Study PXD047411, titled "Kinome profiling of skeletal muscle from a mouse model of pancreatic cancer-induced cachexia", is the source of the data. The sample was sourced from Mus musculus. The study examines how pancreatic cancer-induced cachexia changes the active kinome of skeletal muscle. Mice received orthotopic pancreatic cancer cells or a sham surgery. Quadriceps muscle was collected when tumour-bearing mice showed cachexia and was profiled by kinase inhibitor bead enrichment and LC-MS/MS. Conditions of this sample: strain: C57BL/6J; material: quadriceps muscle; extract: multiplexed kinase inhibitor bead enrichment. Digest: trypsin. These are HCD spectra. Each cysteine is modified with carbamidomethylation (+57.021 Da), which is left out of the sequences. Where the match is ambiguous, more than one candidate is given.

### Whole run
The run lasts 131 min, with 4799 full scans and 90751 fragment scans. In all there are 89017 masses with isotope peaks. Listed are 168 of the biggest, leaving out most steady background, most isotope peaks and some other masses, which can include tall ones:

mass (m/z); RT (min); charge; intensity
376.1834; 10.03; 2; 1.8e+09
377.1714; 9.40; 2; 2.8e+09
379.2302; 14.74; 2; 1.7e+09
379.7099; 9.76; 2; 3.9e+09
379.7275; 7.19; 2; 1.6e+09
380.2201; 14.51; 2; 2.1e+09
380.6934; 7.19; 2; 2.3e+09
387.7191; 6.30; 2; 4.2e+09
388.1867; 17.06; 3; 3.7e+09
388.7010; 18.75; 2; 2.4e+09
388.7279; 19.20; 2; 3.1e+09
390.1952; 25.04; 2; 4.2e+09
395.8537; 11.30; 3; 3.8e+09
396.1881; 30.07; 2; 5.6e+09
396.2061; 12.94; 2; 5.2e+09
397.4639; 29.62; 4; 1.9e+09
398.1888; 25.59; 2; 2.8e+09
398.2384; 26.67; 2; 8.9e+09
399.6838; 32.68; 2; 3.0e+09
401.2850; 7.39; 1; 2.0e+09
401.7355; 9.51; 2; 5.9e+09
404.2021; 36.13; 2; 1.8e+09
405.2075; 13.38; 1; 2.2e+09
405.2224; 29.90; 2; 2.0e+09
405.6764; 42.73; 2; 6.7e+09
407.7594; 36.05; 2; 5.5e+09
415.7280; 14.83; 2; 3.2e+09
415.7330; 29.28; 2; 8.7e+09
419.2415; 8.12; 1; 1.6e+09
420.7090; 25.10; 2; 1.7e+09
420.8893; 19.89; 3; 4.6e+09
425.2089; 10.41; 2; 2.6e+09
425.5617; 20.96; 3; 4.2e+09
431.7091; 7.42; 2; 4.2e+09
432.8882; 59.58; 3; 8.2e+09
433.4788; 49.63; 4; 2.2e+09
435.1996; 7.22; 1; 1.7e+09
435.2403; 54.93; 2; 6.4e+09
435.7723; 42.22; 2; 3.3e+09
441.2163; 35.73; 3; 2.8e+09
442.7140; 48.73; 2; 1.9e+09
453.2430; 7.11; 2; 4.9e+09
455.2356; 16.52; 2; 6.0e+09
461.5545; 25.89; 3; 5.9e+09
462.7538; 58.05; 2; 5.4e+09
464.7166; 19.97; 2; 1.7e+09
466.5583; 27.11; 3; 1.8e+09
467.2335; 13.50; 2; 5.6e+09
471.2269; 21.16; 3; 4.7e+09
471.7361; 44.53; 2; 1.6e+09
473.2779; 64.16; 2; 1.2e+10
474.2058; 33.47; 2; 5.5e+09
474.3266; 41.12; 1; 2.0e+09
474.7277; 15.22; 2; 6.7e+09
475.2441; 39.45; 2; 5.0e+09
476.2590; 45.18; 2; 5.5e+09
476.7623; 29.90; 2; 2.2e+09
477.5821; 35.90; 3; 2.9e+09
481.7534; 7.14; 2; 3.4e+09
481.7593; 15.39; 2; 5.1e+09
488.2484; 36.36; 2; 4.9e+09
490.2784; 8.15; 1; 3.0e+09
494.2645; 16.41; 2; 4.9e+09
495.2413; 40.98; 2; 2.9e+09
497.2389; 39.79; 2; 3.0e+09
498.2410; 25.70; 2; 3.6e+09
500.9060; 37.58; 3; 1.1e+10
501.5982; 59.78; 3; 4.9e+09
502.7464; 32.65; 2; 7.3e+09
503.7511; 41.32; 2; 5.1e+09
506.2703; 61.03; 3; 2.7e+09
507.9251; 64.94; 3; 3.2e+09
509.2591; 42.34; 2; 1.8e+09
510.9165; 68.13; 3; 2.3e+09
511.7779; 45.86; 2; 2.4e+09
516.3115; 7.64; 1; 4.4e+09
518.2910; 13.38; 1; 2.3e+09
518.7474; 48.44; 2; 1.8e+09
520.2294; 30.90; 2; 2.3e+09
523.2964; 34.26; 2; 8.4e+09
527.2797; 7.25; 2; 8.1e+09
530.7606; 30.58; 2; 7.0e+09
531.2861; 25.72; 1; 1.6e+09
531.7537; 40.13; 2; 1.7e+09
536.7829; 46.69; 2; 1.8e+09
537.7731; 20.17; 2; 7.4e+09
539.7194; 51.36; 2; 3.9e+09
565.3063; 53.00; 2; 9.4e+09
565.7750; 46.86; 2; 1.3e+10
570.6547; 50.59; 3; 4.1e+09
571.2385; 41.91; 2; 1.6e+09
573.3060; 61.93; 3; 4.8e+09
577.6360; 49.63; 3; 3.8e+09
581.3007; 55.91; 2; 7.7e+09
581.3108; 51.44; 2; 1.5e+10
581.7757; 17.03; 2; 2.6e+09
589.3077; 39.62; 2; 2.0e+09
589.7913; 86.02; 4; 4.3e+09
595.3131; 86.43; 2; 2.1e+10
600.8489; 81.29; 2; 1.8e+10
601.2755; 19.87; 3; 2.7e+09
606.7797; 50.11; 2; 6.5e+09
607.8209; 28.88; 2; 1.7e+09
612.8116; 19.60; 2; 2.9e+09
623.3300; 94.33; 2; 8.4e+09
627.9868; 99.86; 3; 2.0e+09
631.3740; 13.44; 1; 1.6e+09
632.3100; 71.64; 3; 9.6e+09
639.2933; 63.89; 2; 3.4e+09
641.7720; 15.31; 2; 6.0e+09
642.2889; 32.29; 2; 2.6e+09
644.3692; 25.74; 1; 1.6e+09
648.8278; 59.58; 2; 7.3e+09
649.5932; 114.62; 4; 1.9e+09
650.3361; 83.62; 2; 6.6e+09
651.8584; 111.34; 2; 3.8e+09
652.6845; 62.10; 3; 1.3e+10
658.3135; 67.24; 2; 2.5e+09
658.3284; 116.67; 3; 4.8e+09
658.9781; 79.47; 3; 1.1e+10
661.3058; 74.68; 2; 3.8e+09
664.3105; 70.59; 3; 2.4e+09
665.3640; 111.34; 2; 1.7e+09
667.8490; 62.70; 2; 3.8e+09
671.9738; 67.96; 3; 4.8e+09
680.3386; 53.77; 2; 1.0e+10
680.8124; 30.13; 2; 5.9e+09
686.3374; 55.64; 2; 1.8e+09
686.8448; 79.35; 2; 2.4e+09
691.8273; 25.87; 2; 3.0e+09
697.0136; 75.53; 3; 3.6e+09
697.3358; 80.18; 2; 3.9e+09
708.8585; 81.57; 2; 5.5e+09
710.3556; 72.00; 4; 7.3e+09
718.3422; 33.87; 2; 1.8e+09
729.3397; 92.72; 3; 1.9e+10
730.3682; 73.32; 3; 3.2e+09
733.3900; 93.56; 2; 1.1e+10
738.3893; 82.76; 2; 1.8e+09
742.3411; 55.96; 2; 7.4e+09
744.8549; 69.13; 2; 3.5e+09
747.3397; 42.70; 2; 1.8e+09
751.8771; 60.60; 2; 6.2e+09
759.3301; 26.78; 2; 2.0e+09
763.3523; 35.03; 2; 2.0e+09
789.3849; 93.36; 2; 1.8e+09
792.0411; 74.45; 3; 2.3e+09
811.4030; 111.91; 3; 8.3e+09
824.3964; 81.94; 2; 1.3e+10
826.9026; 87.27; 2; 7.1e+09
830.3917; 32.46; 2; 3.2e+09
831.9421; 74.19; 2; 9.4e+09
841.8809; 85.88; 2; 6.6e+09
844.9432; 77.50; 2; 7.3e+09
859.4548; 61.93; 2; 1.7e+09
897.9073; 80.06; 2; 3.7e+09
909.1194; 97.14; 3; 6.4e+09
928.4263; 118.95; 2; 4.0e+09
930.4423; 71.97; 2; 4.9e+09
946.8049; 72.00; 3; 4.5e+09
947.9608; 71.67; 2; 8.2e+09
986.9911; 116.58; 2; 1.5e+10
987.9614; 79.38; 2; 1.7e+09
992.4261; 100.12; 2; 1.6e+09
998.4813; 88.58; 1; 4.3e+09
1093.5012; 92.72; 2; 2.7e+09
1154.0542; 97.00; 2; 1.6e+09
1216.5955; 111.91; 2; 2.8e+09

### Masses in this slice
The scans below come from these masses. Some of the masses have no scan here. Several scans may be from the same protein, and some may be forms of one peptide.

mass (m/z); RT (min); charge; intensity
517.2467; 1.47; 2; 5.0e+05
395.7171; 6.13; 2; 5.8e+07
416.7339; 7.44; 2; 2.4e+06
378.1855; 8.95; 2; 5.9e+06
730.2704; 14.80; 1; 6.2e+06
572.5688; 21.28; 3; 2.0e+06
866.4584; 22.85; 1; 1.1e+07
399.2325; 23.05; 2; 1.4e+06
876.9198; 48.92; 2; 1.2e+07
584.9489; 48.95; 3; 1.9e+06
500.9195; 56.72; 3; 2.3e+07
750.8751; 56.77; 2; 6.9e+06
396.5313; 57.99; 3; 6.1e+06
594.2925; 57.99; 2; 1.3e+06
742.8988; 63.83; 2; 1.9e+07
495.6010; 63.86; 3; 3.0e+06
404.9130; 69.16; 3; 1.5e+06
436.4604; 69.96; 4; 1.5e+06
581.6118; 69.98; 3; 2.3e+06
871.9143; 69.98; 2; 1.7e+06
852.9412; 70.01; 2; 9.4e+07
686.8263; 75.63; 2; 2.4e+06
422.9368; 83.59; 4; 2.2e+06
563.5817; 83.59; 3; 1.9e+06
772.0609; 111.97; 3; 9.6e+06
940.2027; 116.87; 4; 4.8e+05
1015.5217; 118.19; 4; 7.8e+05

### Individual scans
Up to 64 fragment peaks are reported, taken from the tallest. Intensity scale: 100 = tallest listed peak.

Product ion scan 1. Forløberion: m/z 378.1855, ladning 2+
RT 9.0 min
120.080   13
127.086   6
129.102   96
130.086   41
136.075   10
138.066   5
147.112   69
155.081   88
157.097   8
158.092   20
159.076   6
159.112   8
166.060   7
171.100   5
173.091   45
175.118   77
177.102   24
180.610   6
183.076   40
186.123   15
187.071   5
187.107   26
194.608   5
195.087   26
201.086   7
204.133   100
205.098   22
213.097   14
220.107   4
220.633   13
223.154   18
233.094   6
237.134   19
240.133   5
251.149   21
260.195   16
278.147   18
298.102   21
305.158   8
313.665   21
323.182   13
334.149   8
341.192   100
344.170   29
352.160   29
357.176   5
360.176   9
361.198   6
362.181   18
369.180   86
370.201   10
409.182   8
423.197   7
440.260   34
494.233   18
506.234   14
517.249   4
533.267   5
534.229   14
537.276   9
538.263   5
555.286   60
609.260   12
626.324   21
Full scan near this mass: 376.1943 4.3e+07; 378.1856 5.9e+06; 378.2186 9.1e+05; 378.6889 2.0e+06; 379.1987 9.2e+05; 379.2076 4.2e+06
Peptide candidates:
1) IGSFM[Oxidation]GK (confidence 0.30)
Source protein: Uroplakin-3b (Upk3b, Q80YF6), if the peptide is right
Peak assignments: [(120.080, "F immonium"), (129.102, "y1-H2O"), (130.086, "y1-NH3"), (147.112, "y1"), (186.123, "y2-H2O"), (187.107, "y2-NH3"), (204.133, "y2"), (240.133, "b3-H2O"), (334.149, "y3-NH3"), (369.180, "prec-H2O(2+)"), (534.229, "b5-H2O"), (609.260, "b6")]

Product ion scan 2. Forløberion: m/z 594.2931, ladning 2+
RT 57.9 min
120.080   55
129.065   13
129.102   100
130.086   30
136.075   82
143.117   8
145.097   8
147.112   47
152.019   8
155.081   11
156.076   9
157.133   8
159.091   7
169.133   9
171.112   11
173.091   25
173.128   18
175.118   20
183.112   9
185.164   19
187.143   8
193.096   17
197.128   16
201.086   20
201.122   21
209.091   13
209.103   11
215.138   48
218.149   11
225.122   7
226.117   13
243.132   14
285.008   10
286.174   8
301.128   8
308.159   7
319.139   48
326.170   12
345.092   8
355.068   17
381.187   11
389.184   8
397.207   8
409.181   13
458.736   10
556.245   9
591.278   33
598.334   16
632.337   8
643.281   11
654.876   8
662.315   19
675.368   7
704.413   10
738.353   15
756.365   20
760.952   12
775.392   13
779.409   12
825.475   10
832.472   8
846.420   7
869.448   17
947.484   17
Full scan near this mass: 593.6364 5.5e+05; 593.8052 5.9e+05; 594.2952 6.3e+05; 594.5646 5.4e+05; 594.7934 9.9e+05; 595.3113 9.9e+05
Peptide candidates:
1) AEAHFSLIHY (confidence 0.99)
Source protein: Myosin-2 (Myh2, G3UW82)
Peak assignments: [(120.080, "F immonium"), (136.075, "Y immonium"), (173.091, "a2"), (201.086, "b2"), (301.128, "y2-H2O"), (319.139, "y2"), (381.187, "a4"), (409.181, "b4"), (458.736, "y7(2+)"), (556.245, "b5"), (632.337, "y5"), (643.281, "b6"), (738.353, "b7-H2O"), (756.365, "b7"), (779.409, "y6"), (869.448, "b8")]

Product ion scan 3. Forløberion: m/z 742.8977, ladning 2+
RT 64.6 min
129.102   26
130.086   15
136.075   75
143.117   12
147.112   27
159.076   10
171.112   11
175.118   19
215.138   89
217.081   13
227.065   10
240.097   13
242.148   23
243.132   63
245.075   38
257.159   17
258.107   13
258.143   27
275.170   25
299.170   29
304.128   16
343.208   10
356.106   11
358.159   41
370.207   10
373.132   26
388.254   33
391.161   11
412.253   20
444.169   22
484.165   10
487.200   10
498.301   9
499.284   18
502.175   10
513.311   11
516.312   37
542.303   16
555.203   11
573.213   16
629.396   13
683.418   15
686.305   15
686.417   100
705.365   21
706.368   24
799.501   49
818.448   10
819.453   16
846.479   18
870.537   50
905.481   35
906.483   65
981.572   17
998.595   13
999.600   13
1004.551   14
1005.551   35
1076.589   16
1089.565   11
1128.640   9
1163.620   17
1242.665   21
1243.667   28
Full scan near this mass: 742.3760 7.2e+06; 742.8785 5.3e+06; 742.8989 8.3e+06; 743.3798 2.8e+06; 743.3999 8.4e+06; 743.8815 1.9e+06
Peptide candidates:
1) IEDEQAIGIQLQK (confidence 0.99)
Source protein: Myosin-2 (Myh2, G3UW82)
Peak assignments: [(129.102, "y1-H2O"), (130.086, "y1-NH3"), (143.117, "internal IG-CO"), (147.112, "y1"), (171.112, "internal IG"), (215.138, "a2"), (217.081, "internal ED-CO"), (227.065, "internal ED-H2O"), (240.097, "internal EQ-H2O"), (242.148, "internal IQ"), (243.132, "b2"), (245.075, "internal ED"), (257.159, "y2-H2O"), (258.107, "internal EQ"), (258.143, "y2-NH3"), (275.170, "y2"), (299.170, "internal GIQ"), (358.159, "b3"), (370.207, "internal QLQ"), (373.132, "internal DEQ"), (388.254, "y3"), (412.253, "internal IGIQ"), (444.169, "internal DEQA"), (487.200, "b4"), (498.301, "y4-H2O"), (499.284, "y4-NH3"), (502.175, "internal EDEQ"), (516.312, "y4"), (629.396, "y5"), (686.417, "y6"), (799.501, "y7"), (870.537, "y8"), (981.572, "y9-NH3"), (998.595, "y9"), (999.600, "y9 13C"), (1242.665, "y11"), (1243.667, "y11 13C")]

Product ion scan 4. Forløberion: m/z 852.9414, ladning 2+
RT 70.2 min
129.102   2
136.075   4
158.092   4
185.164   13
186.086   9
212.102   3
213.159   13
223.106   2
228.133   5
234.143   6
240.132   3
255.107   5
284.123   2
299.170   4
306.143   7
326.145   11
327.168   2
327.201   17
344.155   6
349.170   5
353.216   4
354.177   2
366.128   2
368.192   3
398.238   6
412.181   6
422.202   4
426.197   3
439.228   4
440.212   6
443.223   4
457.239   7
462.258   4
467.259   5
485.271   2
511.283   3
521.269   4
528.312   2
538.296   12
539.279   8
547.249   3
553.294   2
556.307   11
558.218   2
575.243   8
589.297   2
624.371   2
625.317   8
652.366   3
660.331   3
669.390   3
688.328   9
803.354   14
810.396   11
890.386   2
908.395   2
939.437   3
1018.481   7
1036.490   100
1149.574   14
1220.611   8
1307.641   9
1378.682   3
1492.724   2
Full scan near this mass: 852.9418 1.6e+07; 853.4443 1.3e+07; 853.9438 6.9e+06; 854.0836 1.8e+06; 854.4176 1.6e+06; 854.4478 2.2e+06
Peptide candidates:
1) VLNASAIPEGQYIDSK (confidence 0.99)
Source protein: Myosin-2 (Myh2, G3UW82)
Peak assignments: [(129.102, "y1-H2O"), (136.075, "Y immonium"), (158.092, "internal NA-CO"), (185.164, "a2"), (186.086, "internal NA"), (213.159, "b2"), (228.133, "internal LN"), (234.143, "y2"), (284.123, "internal PEG"), (299.170, "internal LNA"), (327.201, "b3"), (344.155, "internal NASA"), (349.170, "y3"), (398.238, "b4"), (412.181, "internal PEGQ"), (462.258, "y4"), (467.259, "b5-H2O"), (485.271, "b5"), (528.312, "a6"), (538.296, "b6-H2O"), (539.279, "b6-NH3"), (556.307, "b6"), (575.243, "internal PEGQY"), (625.317, "y5"), (652.366, "b7-NH3"), (669.390, "b7"), (688.328, "internal PEGQYI"), (810.396, "y7"), (939.437, "y8"), (1018.481, "y9-H2O"), (1036.490, "y9"), (1149.574, "y10"), (1220.611, "y11"), (1307.641, "y12"), (1378.682, "y13"), (1492.724, "y14")]

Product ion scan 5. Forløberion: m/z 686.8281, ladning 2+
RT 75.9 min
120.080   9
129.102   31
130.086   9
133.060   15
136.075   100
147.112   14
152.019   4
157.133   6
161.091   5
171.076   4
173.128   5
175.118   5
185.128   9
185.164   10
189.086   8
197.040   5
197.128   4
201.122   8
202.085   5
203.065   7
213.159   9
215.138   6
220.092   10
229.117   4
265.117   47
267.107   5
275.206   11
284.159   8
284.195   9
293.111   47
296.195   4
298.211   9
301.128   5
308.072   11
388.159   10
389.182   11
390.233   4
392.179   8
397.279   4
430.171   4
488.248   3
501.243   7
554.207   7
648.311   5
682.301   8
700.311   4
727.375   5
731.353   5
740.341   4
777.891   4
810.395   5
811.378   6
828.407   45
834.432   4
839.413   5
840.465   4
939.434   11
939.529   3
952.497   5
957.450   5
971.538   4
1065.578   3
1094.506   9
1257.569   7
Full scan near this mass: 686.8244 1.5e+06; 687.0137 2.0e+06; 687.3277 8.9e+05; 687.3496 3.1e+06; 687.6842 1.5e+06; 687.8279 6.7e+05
Peptide candidates:
1) SYHIFYQITSN (confidence 0.90)
Source protein: Myosin-2 (Myh2, G3UW82) (or a close relative)
Peak assignments: [(120.080, "F immonium"), (133.060, "y1"), (136.075, "Y immonium"), (203.065, "y2-NH3"), (220.092, "y2"), (388.159, "b3"), (501.243, "b4"), (648.311, "b5"), (811.378, "b6"), (939.434, "b7")]

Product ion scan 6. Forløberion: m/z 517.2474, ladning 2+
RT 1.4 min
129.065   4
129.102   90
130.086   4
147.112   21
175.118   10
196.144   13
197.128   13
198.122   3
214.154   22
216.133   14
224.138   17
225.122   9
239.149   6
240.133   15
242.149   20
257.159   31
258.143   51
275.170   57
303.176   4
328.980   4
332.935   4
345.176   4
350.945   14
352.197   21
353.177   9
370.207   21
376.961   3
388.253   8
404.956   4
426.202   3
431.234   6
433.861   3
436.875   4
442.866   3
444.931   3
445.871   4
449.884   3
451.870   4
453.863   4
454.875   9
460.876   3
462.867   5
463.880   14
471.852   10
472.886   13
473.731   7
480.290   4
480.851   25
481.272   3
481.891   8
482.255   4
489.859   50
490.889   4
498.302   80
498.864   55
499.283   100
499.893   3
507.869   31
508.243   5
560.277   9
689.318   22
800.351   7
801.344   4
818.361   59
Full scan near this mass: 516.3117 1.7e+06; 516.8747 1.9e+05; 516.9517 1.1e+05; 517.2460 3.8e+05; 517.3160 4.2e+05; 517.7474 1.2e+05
Peptide candidates:
1) SKEEEQQR (confidence 0.90)
Source protein: Myosin-2 (Myh2, G3UW82) (or a close relative)
Peak assignments: [(175.118, "y1"), (198.122, "b2-H2O"), (216.133, "b2"), (303.176, "y2"), (345.176, "b3"), (431.234, "y3"), (473.731, "y7(2+)"), (508.243, "prec-H2O(2+)"), (560.277, "y4"), (689.318, "y5"), (800.351, "y6-H2O"), (818.361, "y6")]

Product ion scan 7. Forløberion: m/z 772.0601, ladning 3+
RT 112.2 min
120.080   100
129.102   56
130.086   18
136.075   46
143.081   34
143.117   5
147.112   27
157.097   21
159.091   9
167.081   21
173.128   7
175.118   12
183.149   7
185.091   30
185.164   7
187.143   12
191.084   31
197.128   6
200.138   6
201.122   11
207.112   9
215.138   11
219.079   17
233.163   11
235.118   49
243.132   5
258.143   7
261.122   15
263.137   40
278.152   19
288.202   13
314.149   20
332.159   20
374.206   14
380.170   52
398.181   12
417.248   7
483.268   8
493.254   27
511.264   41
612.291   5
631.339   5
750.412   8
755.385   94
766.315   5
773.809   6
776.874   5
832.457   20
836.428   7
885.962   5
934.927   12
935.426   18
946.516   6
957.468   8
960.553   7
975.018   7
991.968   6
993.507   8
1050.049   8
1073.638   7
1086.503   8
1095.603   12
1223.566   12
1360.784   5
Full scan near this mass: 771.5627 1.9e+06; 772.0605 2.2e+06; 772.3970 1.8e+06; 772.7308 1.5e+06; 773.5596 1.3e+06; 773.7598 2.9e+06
Peptide candidates:
1) SMFGPSAEFTSVLKPIFAQEK (confidence 0.90)
Source protein: Myomesin-3 (Myom3, A2ABU4)
Peak assignments: [(120.080, "F immonium"), (129.102, "y1-H2O"), (130.086, "y1-NH3"), (147.112, "y1"), (191.084, "a2"), (219.079, "b2"), (258.143, "y2-H2O"), (832.457, "y7"), (946.516, "y17(2+)"), (960.553, "y8"), (975.018, "y18(2+)"), (1073.638, "y9"), (1360.784, "y12")]

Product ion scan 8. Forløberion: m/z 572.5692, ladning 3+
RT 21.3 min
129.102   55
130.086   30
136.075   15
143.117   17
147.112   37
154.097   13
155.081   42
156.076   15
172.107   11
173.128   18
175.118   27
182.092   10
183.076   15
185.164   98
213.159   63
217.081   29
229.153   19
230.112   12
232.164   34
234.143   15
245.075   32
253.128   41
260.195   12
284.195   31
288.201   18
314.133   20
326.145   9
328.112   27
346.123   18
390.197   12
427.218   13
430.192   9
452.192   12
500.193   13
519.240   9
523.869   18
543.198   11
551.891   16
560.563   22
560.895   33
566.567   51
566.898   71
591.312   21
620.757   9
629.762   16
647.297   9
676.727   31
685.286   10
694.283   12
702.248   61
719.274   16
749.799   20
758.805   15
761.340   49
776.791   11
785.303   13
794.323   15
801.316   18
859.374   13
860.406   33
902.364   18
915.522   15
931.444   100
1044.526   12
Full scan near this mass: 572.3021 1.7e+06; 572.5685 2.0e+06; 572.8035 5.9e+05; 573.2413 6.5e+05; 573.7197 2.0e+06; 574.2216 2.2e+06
Peptide candidates:
1) QAEEAEEQSNTNLSK plus a calcium ion in place of two protons (+37.947 Da), site not determined (confidence 0.40)
Source protein: Myosin-2 (Myh2, G3UW82), if the peptide is right
Peak assignments: [(129.102, "y1-H2O"), (130.086, "y1-NH3"), (147.112, "y1"), (172.107, "a2"), (182.092, "b2-H2O"), (183.076, "b2-NH3"), (234.143, "y2"), (566.567, "prec-H2O(3+)"), (566.898, "prec-NH3(3+)"), (620.757, "y11-H2O(2+)"), (629.762, "y11(2+)"), (694.283, "y12(2+)"), (749.799, "y13-H2O(2+)"), (758.805, "y13(2+)"), (794.323, "y14(2+)")]

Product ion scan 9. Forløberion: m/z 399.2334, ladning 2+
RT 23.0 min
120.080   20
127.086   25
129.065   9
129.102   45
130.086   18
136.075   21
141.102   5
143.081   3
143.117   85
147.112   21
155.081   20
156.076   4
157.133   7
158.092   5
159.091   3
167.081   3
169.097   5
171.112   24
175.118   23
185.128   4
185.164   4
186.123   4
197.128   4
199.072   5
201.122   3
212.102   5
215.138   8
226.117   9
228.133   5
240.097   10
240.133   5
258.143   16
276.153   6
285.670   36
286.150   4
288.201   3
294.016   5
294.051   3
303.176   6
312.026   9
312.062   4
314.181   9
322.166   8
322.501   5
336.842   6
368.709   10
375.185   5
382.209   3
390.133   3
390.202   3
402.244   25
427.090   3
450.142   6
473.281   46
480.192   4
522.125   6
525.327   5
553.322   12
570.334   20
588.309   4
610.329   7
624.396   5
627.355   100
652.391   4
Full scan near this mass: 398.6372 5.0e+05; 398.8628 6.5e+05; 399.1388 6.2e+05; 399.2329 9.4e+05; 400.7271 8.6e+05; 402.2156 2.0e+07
Peptide candidates:
1) QVPGALGR (confidence 0.60)
Source protein: Signal peptide, CUB and EGF-like domain-containing protein 2 (Scube2, Q9JJS0), if the peptide is right
Peak assignments: [(158.092, "y1-NH3"), (175.118, "y1"), (228.133, "b2"), (285.670, "y6(2+)"), (382.209, "b4"), (473.281, "y5"), (570.334, "y6")]

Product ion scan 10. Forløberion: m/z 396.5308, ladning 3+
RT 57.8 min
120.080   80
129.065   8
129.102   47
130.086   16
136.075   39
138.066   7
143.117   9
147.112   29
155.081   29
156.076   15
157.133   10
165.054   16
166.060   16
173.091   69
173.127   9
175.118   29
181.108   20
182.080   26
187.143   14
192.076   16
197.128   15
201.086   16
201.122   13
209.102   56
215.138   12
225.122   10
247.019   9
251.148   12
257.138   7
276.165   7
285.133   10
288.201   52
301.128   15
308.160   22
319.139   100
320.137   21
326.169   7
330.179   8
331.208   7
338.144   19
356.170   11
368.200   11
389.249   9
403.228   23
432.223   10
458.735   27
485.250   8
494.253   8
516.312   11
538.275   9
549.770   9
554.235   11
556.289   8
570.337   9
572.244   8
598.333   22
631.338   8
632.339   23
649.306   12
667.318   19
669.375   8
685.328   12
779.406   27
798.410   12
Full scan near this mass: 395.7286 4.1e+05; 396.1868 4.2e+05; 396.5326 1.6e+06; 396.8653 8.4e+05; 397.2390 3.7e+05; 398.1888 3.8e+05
Same neutral mass as scan 2, in a different charge state and at about the same time. The peaks in common include scan 2's b2, y2, y5, y6 and y7(2+).
Peptide candidates:
1) AEAHFSLIHY (confidence 0.99)
Source protein: Myosin-2 (Myh2, G3UW82)
Peak assignments: [(120.080, "F immonium"), (136.075, "Y immonium"), (173.091, "a2"), (182.080, "y1"), (201.086, "b2"), (301.128, "y2-H2O"), (319.139, "y2"), (338.144, "internal EAH"), (356.170, "internal AHF"), (432.223, "y3"), (458.735, "y7(2+)"), (485.250, "y8-H2O(2+)"), (494.253, "y8(2+)"), (549.770, "y9-H2O(2+)"), (632.339, "y5"), (779.406, "y6")]

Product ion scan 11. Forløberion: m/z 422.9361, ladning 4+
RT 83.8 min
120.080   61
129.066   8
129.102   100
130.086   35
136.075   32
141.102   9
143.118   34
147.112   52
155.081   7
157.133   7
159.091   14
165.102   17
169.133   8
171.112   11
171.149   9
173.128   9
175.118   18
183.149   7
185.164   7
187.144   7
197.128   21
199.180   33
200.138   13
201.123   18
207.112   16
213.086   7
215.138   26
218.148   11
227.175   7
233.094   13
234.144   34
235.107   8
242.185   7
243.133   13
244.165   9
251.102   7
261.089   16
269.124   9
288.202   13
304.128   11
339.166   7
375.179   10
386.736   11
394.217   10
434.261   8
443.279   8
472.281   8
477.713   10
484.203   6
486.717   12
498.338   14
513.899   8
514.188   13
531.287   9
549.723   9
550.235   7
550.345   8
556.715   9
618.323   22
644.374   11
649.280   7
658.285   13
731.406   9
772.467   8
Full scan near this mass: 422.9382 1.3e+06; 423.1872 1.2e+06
Peptide candidates:
1) MEIDDLASNVETVSK, carrying a calcium ion in place of two protons (+37.947 Da) at an undetermined site (confidence 0.40)
Source protein: Myosin-2 (Myh2, G3UW82), if the peptide is right
Peak assignments: [(129.102, "y1-H2O"), (130.086, "y1-NH3"), (147.112, "y1"), (233.094, "a2"), (234.144, "y2"), (261.089, "b2"), (434.261, "y4"), (477.713, "y9-H2O(2+)"), (486.717, "y9(2+)"), (649.280, "y12-H2O(2+)"), (658.285, "y12(2+)")]

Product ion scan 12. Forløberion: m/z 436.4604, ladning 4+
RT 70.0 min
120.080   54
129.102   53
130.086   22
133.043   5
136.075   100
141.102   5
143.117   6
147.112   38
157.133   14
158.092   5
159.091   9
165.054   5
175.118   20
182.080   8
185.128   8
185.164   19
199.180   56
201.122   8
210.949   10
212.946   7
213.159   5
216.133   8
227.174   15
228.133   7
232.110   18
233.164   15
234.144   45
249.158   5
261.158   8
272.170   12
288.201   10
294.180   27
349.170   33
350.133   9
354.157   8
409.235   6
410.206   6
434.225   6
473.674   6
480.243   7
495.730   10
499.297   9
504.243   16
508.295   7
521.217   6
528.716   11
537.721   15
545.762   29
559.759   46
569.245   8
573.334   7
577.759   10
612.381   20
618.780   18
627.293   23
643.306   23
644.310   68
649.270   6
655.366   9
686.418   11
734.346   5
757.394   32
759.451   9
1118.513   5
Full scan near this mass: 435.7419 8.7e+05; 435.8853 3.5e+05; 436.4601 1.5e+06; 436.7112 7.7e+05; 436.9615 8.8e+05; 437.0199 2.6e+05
Peptide candidates:
1) VLNASAIPEGQYIDSK with a calcium ion in place of two protons (+37.947 Da); the site is not settled (confidence 0.40)
Source protein: Myosin-2 (Myh2, G3UW82), if the peptide is right
Peak assignments: [(129.102, "y1-H2O"), (130.086, "y1-NH3"), (136.075, "Y immonium"), (147.112, "y1"), (185.164, "a2"), (213.159, "b2"), (216.133, "y2-H2O"), (234.144, "y2"), (349.170, "y3"), (528.716, "y9-H2O(2+)"), (537.721, "y9(2+)"), (1118.513, "b11")]

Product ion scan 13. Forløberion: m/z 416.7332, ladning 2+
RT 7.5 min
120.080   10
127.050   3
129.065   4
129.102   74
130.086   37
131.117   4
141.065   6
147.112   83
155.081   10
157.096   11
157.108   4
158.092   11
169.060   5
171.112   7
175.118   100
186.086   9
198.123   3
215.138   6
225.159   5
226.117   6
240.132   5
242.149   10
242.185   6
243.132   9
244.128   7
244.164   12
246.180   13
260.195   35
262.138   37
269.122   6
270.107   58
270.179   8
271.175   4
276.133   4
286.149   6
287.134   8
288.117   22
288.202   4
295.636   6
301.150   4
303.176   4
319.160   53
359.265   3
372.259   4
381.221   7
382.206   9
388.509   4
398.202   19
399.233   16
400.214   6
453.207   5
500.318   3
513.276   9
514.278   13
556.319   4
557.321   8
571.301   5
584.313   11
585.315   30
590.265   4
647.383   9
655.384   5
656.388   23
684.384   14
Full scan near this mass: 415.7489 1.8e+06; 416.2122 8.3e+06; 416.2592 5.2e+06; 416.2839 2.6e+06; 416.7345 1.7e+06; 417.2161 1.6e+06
Peptide candidates:
1) ANFQKPK (confidence 0.99)
Source protein: Myosin-2 (Myh2, G3UW82)
Peak assignments: [(120.080, "F immonium"), (129.102, "y1-H2O"), (130.086, "y1-NH3"), (147.112, "y1"), (158.092, "a2"), (169.060, "b2-NH3"), (186.086, "b2"), (242.149, "y4-NH3(2+)"), (244.164, "y2"), (286.149, "b5-H2O(2+)"), (372.259, "y3"), (381.221, "y6(2+)"), (500.318, "y4"), (571.301, "b5-H2O"), (647.383, "y5")]

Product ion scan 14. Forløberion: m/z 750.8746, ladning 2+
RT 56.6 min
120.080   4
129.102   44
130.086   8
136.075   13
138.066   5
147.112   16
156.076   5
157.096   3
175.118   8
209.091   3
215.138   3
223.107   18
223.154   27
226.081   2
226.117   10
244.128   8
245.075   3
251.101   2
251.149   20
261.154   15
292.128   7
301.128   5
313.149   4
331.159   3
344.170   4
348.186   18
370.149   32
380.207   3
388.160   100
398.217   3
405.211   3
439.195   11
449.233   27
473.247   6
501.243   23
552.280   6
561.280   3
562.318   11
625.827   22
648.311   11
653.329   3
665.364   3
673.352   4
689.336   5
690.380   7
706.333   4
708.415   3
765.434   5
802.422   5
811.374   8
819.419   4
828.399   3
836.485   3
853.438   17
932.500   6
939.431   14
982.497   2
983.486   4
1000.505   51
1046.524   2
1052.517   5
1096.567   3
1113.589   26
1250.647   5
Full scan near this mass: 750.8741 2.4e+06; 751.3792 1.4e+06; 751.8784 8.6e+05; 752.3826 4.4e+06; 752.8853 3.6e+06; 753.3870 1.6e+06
Compared with scan 5, this peptide measures about 128.09 Da heavier. The peaks in common include scan 5's b3, b4, b5, b6 and b7. Shifted by that mass: that scan's y1 to 261.154 (y2 here), y2 to 348.186 (y3 here).
Peptide candidates:
1) SYHIFYQITSNK (confidence 0.99)
Source protein: Myosin-2 (Myh2, G3UW82) (or a close relative)
Peak assignments: [(120.080, "F immonium"), (129.102, "y1-H2O"), (130.086, "y1-NH3"), (136.075, "Y immonium"), (147.112, "y1"), (215.138, "internal IT"), (223.107, "a2"), (223.154, "internal HI-CO"), (244.128, "y2-NH3"), (251.101, "b2"), (251.149, "internal HI"), (261.154, "y2"), (292.128, "internal YQ"), (301.128, "internal YH"), (331.159, "y3-NH3"), (348.186, "y3"), (370.149, "b3-H2O"), (388.160, "b3"), (398.217, "internal HIF"), (405.211, "internal YQI"), (439.195, "internal FYQ"), (449.233, "y4"), (473.247, "a4"), (501.243, "b4"), (552.280, "internal IFYQ"), (561.280, "internal YHIF"), (562.318, "y5"), (625.827, "y10(2+)"), (648.311, "b5"), (673.352, "y6-NH3"), (690.380, "y6"), (811.374, "b6"), (853.438, "y7"), (939.431, "b7"), (982.497, "y8-H2O"), (983.486, "y8-NH3"), (1000.505, "y8"), (1052.517, "b8"), (1096.567, "y9-NH3"), (1113.589, "y9"), (1250.647, "y10")]

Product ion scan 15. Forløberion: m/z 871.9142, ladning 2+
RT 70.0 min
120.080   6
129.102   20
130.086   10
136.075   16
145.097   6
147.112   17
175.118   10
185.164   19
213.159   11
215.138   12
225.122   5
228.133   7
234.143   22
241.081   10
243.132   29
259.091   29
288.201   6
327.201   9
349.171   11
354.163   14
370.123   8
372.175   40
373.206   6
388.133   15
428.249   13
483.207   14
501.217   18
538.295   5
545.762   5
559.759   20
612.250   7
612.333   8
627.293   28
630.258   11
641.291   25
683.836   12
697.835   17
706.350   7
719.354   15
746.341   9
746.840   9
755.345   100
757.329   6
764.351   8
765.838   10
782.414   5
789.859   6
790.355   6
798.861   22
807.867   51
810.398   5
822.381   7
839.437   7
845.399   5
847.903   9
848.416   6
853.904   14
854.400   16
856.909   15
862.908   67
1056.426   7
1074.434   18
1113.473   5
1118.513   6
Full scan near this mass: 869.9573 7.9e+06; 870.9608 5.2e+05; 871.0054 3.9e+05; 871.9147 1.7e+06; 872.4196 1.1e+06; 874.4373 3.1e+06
Relative to scan 4, this peptide measures about 37.95 Da heavier. The peaks in common include scan 4's b2, b3, y2, y3 and y7. Moved by the same mass: that scan's y9 to 1074.434.
Peptide candidates:
1) VLNASAIPEGQYIDSK with a calcium ion in place of two protons (+37.947 Da); the site is not settled (confidence 0.90)
Source protein: Myosin-2 (Myh2, G3UW82)
Peak assignments: [(129.102, "y1-H2O"), (130.086, "y1-NH3"), (136.075, "Y immonium"), (147.112, "y1"), (185.164, "a2"), (213.159, "b2"), (234.143, "y2"), (327.201, "b3"), (349.171, "y3"), (538.295, "b6-H2O"), (757.329, "y14-NH3(2+)"), (765.838, "y14(2+)"), (810.398, "y7"), (822.381, "y15(2+)"), (862.908, "prec-H2O(2+)"), (1056.426, "y9-H2O"), (1074.434, "y9"), (1118.513, "b11")]

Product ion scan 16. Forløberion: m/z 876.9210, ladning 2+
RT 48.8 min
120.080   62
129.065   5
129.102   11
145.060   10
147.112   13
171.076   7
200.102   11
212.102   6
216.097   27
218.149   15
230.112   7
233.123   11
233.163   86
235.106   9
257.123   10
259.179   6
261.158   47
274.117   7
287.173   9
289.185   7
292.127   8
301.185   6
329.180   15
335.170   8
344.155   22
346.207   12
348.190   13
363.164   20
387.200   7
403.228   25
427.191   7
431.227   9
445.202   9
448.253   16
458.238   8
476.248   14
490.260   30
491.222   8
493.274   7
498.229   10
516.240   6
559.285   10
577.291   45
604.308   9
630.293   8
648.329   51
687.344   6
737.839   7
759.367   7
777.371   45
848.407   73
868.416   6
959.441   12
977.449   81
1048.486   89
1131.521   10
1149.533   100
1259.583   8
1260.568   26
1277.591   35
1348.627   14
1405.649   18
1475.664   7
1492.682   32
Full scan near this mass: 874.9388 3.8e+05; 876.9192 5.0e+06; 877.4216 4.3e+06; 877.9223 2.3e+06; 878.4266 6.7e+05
Peptide candidates:
1) LFSGAQTAEAEASSGGAAK (confidence 0.99)
Source protein: Myosin-2 (Myh2, G3UW82)
Peak assignments: [(120.080, "F immonium"), (129.065, "internal GA"), (129.102, "y1-H2O"), (145.060, "internal SG"), (147.112, "y1"), (200.102, "internal AQ"), (212.102, "internal QT-H2O"), (216.097, "internal SGA"), (218.149, "y2"), (230.112, "internal QT"), (233.163, "a2"), (235.106, "internal FS"), (257.123, "internal GAQ"), (261.158, "b2"), (274.117, "internal FSG-H2O"), (289.185, "y3"), (292.127, "internal FSG"), (329.180, "y4-NH3"), (344.155, "internal SGAQ"), (346.207, "y4"), (348.190, "b3"), (363.164, "internal FSGA"), (387.200, "b4-H2O"), (403.228, "y5"), (448.253, "a5"), (458.238, "b5-H2O"), (476.248, "b5"), (490.260, "y6"), (559.285, "y7-H2O"), (577.291, "y7"), (604.308, "b6"), (630.293, "y14-H2O(2+)"), (648.329, "y8"), (687.344, "b7-H2O"), (737.839, "y17-H2O(2+)"), (759.367, "b8-NH3"), (777.371, "y9"), (848.407, "y10"), (959.441, "b10-NH3"), (977.449, "y11"), (1048.486, "y12"), (1131.521, "y13-H2O"), (1149.533, "y13"), (1259.583, "y14-H2O"), (1260.568, "y14-NH3"), (1277.591, "y14"), (1348.627, "y15"), (1405.649, "y16"), (1475.664, "y17-NH3"), (1492.682, "y17")]

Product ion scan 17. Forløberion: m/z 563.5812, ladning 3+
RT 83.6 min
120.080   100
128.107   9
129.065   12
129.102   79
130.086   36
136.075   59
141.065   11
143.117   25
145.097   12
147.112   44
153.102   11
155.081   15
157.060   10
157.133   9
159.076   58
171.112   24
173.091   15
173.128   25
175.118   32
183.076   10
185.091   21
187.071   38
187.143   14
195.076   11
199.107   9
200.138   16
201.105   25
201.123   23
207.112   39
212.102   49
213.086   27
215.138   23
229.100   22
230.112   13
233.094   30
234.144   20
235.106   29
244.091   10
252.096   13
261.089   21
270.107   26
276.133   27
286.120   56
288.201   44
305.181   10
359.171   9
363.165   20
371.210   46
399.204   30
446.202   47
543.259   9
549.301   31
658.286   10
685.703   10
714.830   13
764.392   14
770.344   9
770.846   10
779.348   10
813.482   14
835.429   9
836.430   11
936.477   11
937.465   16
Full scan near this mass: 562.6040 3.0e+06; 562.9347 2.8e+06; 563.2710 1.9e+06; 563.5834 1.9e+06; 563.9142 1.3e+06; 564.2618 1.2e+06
Peptide candidates:
1) MEIDDLASNVETVSK with a calcium ion in place of two protons (+37.947 Da) (unlocalised) (confidence 0.40)
Source protein: Myosin-2 (Myh2, G3UW82), if the peptide is right
Peak assignments: [(129.102, "y1-H2O"), (130.086, "y1-NH3"), (147.112, "y1"), (233.094, "a2"), (234.144, "y2"), (261.089, "b2"), (543.259, "y10(2+)"), (658.286, "y12(2+)"), (714.830, "y13(2+)"), (779.348, "y14(2+)")]

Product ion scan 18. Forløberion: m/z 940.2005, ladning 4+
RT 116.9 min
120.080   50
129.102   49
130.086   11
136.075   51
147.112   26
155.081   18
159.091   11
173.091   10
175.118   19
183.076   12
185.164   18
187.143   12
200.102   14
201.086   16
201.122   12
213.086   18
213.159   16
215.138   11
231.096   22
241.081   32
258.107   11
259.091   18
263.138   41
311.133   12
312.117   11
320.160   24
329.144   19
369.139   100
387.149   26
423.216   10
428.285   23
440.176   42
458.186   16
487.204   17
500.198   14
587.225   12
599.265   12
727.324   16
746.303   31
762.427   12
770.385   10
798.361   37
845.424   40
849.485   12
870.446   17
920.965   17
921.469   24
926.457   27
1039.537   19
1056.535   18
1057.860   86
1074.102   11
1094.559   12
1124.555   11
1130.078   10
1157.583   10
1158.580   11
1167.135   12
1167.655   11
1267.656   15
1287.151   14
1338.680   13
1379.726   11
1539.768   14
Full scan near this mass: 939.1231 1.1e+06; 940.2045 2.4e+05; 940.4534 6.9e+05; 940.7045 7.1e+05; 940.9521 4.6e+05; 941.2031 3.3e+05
Peptide candidates:
1) EEQAEPDGTEVADKAAYLQGLNSADLLKALCYPR with a sodium ion in place of a proton (+21.982 Da); the site is not settled (confidence 0.40)
Source protein: Myosin-2 (Myh2, G3UW82), if the peptide is right
Peak assignments: [(136.075, "Y immonium"), (175.118, "y1"), (231.096, "a2"), (241.081, "b2-H2O"), (259.091, "b2"), (311.133, "internal EQA-H2O"), (329.144, "internal EQA"), (369.139, "b3-H2O"), (387.149, "b3"), (440.176, "b4-H2O"), (458.186, "b4"), (500.198, "internal PDGTE"), (587.225, "b5"), (599.265, "internal PDGTEV"), (920.965, "y16(2+)"), (921.469, "y16(2+) 13C"), (1057.860, "y29(3+)"), (1094.559, "y19(2+)"), (1124.555, "y31(3+)"), (1130.078, "y20(2+)"), (1287.151, "y23(2+)")]

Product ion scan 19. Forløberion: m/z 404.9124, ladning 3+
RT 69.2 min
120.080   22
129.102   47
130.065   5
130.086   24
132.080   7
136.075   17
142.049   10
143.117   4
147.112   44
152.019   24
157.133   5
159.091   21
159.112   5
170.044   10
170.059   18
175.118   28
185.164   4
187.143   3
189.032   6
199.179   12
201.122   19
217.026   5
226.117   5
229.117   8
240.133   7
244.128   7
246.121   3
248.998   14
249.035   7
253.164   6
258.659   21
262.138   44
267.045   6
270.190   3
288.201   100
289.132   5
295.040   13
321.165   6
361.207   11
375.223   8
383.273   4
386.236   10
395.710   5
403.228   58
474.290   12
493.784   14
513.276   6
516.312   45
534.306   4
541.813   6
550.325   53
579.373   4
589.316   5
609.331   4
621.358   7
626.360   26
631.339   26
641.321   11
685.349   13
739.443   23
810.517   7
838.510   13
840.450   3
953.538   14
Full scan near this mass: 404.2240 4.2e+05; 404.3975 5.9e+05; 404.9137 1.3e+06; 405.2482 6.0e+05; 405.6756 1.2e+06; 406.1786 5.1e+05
Peptide candidates:
1) ILRLQDLVDK (confidence 0.50)
2) LLRLQDLVDK (confidence 0.50)
Source protein: Myosin-2 (Myh2, G3UW82) (or a close relative)
Peak assignments for the leading candidate: [(129.102, "y1-H2O"), (130.086, "y1-NH3"), (147.112, "y1"), (199.179, "a2"), (244.128, "y2-H2O"), (262.138, "y2"), (361.207, "y3"), (383.273, "b3"), (474.290, "y4"), (493.784, "y8(2+)"), (513.276, "internal RLQD"), (541.813, "y9-NH3(2+)"), (550.325, "y9(2+)"), (589.316, "y5"), (739.443, "b6")]

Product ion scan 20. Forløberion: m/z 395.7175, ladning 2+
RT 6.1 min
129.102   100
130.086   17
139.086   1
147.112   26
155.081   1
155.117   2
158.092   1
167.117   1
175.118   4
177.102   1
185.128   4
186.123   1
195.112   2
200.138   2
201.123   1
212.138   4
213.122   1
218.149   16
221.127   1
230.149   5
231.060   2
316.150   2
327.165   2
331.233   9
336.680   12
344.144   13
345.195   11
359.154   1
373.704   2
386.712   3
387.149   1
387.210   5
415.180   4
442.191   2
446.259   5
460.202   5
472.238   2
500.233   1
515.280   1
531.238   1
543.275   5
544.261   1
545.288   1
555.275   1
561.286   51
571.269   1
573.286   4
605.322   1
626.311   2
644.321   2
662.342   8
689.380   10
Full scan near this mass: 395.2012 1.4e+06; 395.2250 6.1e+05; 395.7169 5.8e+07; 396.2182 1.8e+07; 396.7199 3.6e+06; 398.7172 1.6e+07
Peptide candidates:
1) TKDDLAK (confidence 0.99)
Source protein: Myosin-2 (Myh2, G3UW82)
Peak assignments: [(129.102, "y1-H2O"), (130.086, "y1-NH3"), (147.112, "y1"), (185.128, "internal LA"), (200.138, "y2-H2O"), (201.123, "y2-NH3"), (212.138, "b2-H2O"), (213.122, "b2-NH3"), (218.149, "y2"), (230.149, "b2"), (231.060, "internal DD"), (327.165, "b3-H2O"), (331.233, "y3"), (336.680, "y6-NH3(2+)"), (344.144, "internal DDL"), (345.195, "y6(2+)"), (359.154, "internal KDD"), (386.712, "prec-H2O(2+)"), (415.180, "internal DDLA"), (442.191, "b4-H2O"), (446.259, "y4"), (460.202, "b4"), (472.238, "internal KDDL"), (543.275, "y5-H2O"), (544.261, "y5-NH3"), (545.288, "a5"), (555.275, "b5-H2O"), (561.286, "y5"), (573.286, "b5"), (626.311, "b6-H2O"), (644.321, "b6"), (689.380, "y6")]

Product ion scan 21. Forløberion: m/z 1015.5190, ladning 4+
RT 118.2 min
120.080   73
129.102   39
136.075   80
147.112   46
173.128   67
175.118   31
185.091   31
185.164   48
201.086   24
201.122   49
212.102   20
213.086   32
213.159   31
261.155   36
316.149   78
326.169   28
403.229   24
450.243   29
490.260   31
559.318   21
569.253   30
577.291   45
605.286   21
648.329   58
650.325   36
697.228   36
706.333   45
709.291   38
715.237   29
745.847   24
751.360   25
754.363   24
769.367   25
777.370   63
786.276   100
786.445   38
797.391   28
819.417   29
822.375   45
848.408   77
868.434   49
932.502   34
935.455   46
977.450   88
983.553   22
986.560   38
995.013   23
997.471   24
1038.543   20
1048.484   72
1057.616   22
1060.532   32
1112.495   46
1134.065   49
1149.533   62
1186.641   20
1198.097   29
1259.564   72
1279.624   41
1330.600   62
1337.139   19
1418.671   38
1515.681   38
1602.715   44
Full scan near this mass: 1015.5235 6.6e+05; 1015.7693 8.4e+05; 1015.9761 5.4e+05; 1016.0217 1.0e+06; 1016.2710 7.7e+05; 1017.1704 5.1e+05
Compared with scan 16, this peptide measures about 2306.22 Da heavier. The peaks in common include that scan's y6, y7, y8, y9, y10, y11, y12 and y13.
Peptide candidates:
1) DPLNETVVGLYQKSSVKTLAYLFSGAQTAEAEASSGGAAK (confidence 0.90)
Source protein: Myosin-2 (Myh2, G3UW82)
Peak assignments: [(120.080, "F immonium"), (129.102, "y1-H2O"), (136.075, "Y immonium"), (147.112, "y1"), (185.091, "a2"), (201.086, "internal AE"), (201.122, "y2-NH3"), (213.086, "b2"), (326.169, "b3"), (403.229, "y5"), (490.260, "y6"), (569.253, "b5"), (577.291, "y7"), (648.329, "y8"), (751.360, "b7-H2O"), (769.367, "b7"), (777.370, "y9"), (848.408, "y10"), (868.434, "b8"), (977.450, "y11"), (1038.543, "b10"), (1048.484, "y12"), (1149.533, "y13")]
Another precursor seems to contribute: TVDLSGQAFDEAFAEFQR (2+, m/z 1015.97): y1 175.118, b3 316.149, y3 450.243, y5 650.325, y6 797.391, y8 997.471, y9 1112.495, y10 1259.564, y11 1330.600, y13 1515.681, y14 1602.715

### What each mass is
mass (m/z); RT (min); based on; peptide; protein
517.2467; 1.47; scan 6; SKEEEQQR; Myh2 (or a close relative)
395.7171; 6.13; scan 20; TKDDLAK; Myh2
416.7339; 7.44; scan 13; ANFQKPK; Myh2
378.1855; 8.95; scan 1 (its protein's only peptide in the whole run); IGSFM[Oxidation]GK (only a guess); Upk3b, if the peptide is right (rests on one peptide)
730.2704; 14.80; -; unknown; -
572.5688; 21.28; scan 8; QAEEAEEQSNTNLSK plus a calcium ion in place of two protons (+37.947 Da), site not determined (only a guess); Myh2, if the peptide is right
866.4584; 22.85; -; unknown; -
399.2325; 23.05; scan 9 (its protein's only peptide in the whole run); QVPGALGR (uncertain); Scube2, if the peptide is right (rests on one peptide)
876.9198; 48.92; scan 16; LFSGAQTAEAEASSGGAAK; Myh2
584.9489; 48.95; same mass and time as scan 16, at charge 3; LFSGAQTAEAEASSGGAAK; Myh2
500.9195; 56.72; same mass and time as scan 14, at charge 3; SYHIFYQITSNK; Myh2 (or a close relative)
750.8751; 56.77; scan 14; SYHIFYQITSNK; Myh2 (or a close relative)
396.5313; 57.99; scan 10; AEAHFSLIHY; Myh2
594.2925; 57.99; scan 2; AEAHFSLIHY; Myh2
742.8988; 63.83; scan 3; IEDEQAIGIQLQK; Myh2
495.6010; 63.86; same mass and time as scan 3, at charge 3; IEDEQAIGIQLQK; Myh2
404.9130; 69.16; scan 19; ILRLQDLVDK (I or L uncertain); Myh2 (or a close relative)
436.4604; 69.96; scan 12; VLNASAIPEGQYIDSK, carrying a calcium ion in place of two protons (+37.947 Da) at an undetermined site (only a guess); Myh2, if the peptide is right
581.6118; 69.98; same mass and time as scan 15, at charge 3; VLNASAIPEGQYIDSK, carrying a calcium ion in place of two protons (+37.947 Da) at an undetermined site; Myh2
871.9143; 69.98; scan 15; VLNASAIPEGQYIDSK + a calcium ion in place of two protons (+37.947 Da) (site open); Myh2
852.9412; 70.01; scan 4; VLNASAIPEGQYIDSK; Myh2
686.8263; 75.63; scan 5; SYHIFYQITSN; Myh2 (or a close relative)
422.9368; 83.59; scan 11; MEIDDLASNVETVSK + a calcium ion in place of two protons (+37.947 Da) (site open) (only a guess); Myh2, if the peptide is right
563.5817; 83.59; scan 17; MEIDDLASNVETVSK with a calcium ion in place of two protons (+37.947 Da) (unlocalised) (only a guess); Myh2, if the peptide is right
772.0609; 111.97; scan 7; SMFGPSAEFTSVLKPIFAQEK; Myom3
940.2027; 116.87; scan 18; EEQAEPDGTEVADKAAYLQGLNSADLLKALCYPR plus a sodium ion in place of a proton (+21.982 Da), site not determined (only a guess); Myh2, if the peptide is right
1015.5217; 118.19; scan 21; DPLNETVVGLYQKSSVKTLAYLFSGAQTAEAEASSGGAAK; Myh2

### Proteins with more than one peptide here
- Scans 2, 3, 4, 5, 6, 10, 13, 14, 15, 16, 19, 20 and 21: 11 peptides of Myosin-2 (Myh2, G3UW82). These scans cover residues 285-296, 564-570, 576-585, 602-641, 731-746, 866-872, 1101-1113, 1268-1275 and 1868-1877 of its 1942 residues. 4 of the peptides could also come from a close relative. Scans 8, 11, 12, 17 and 18 may belong here too.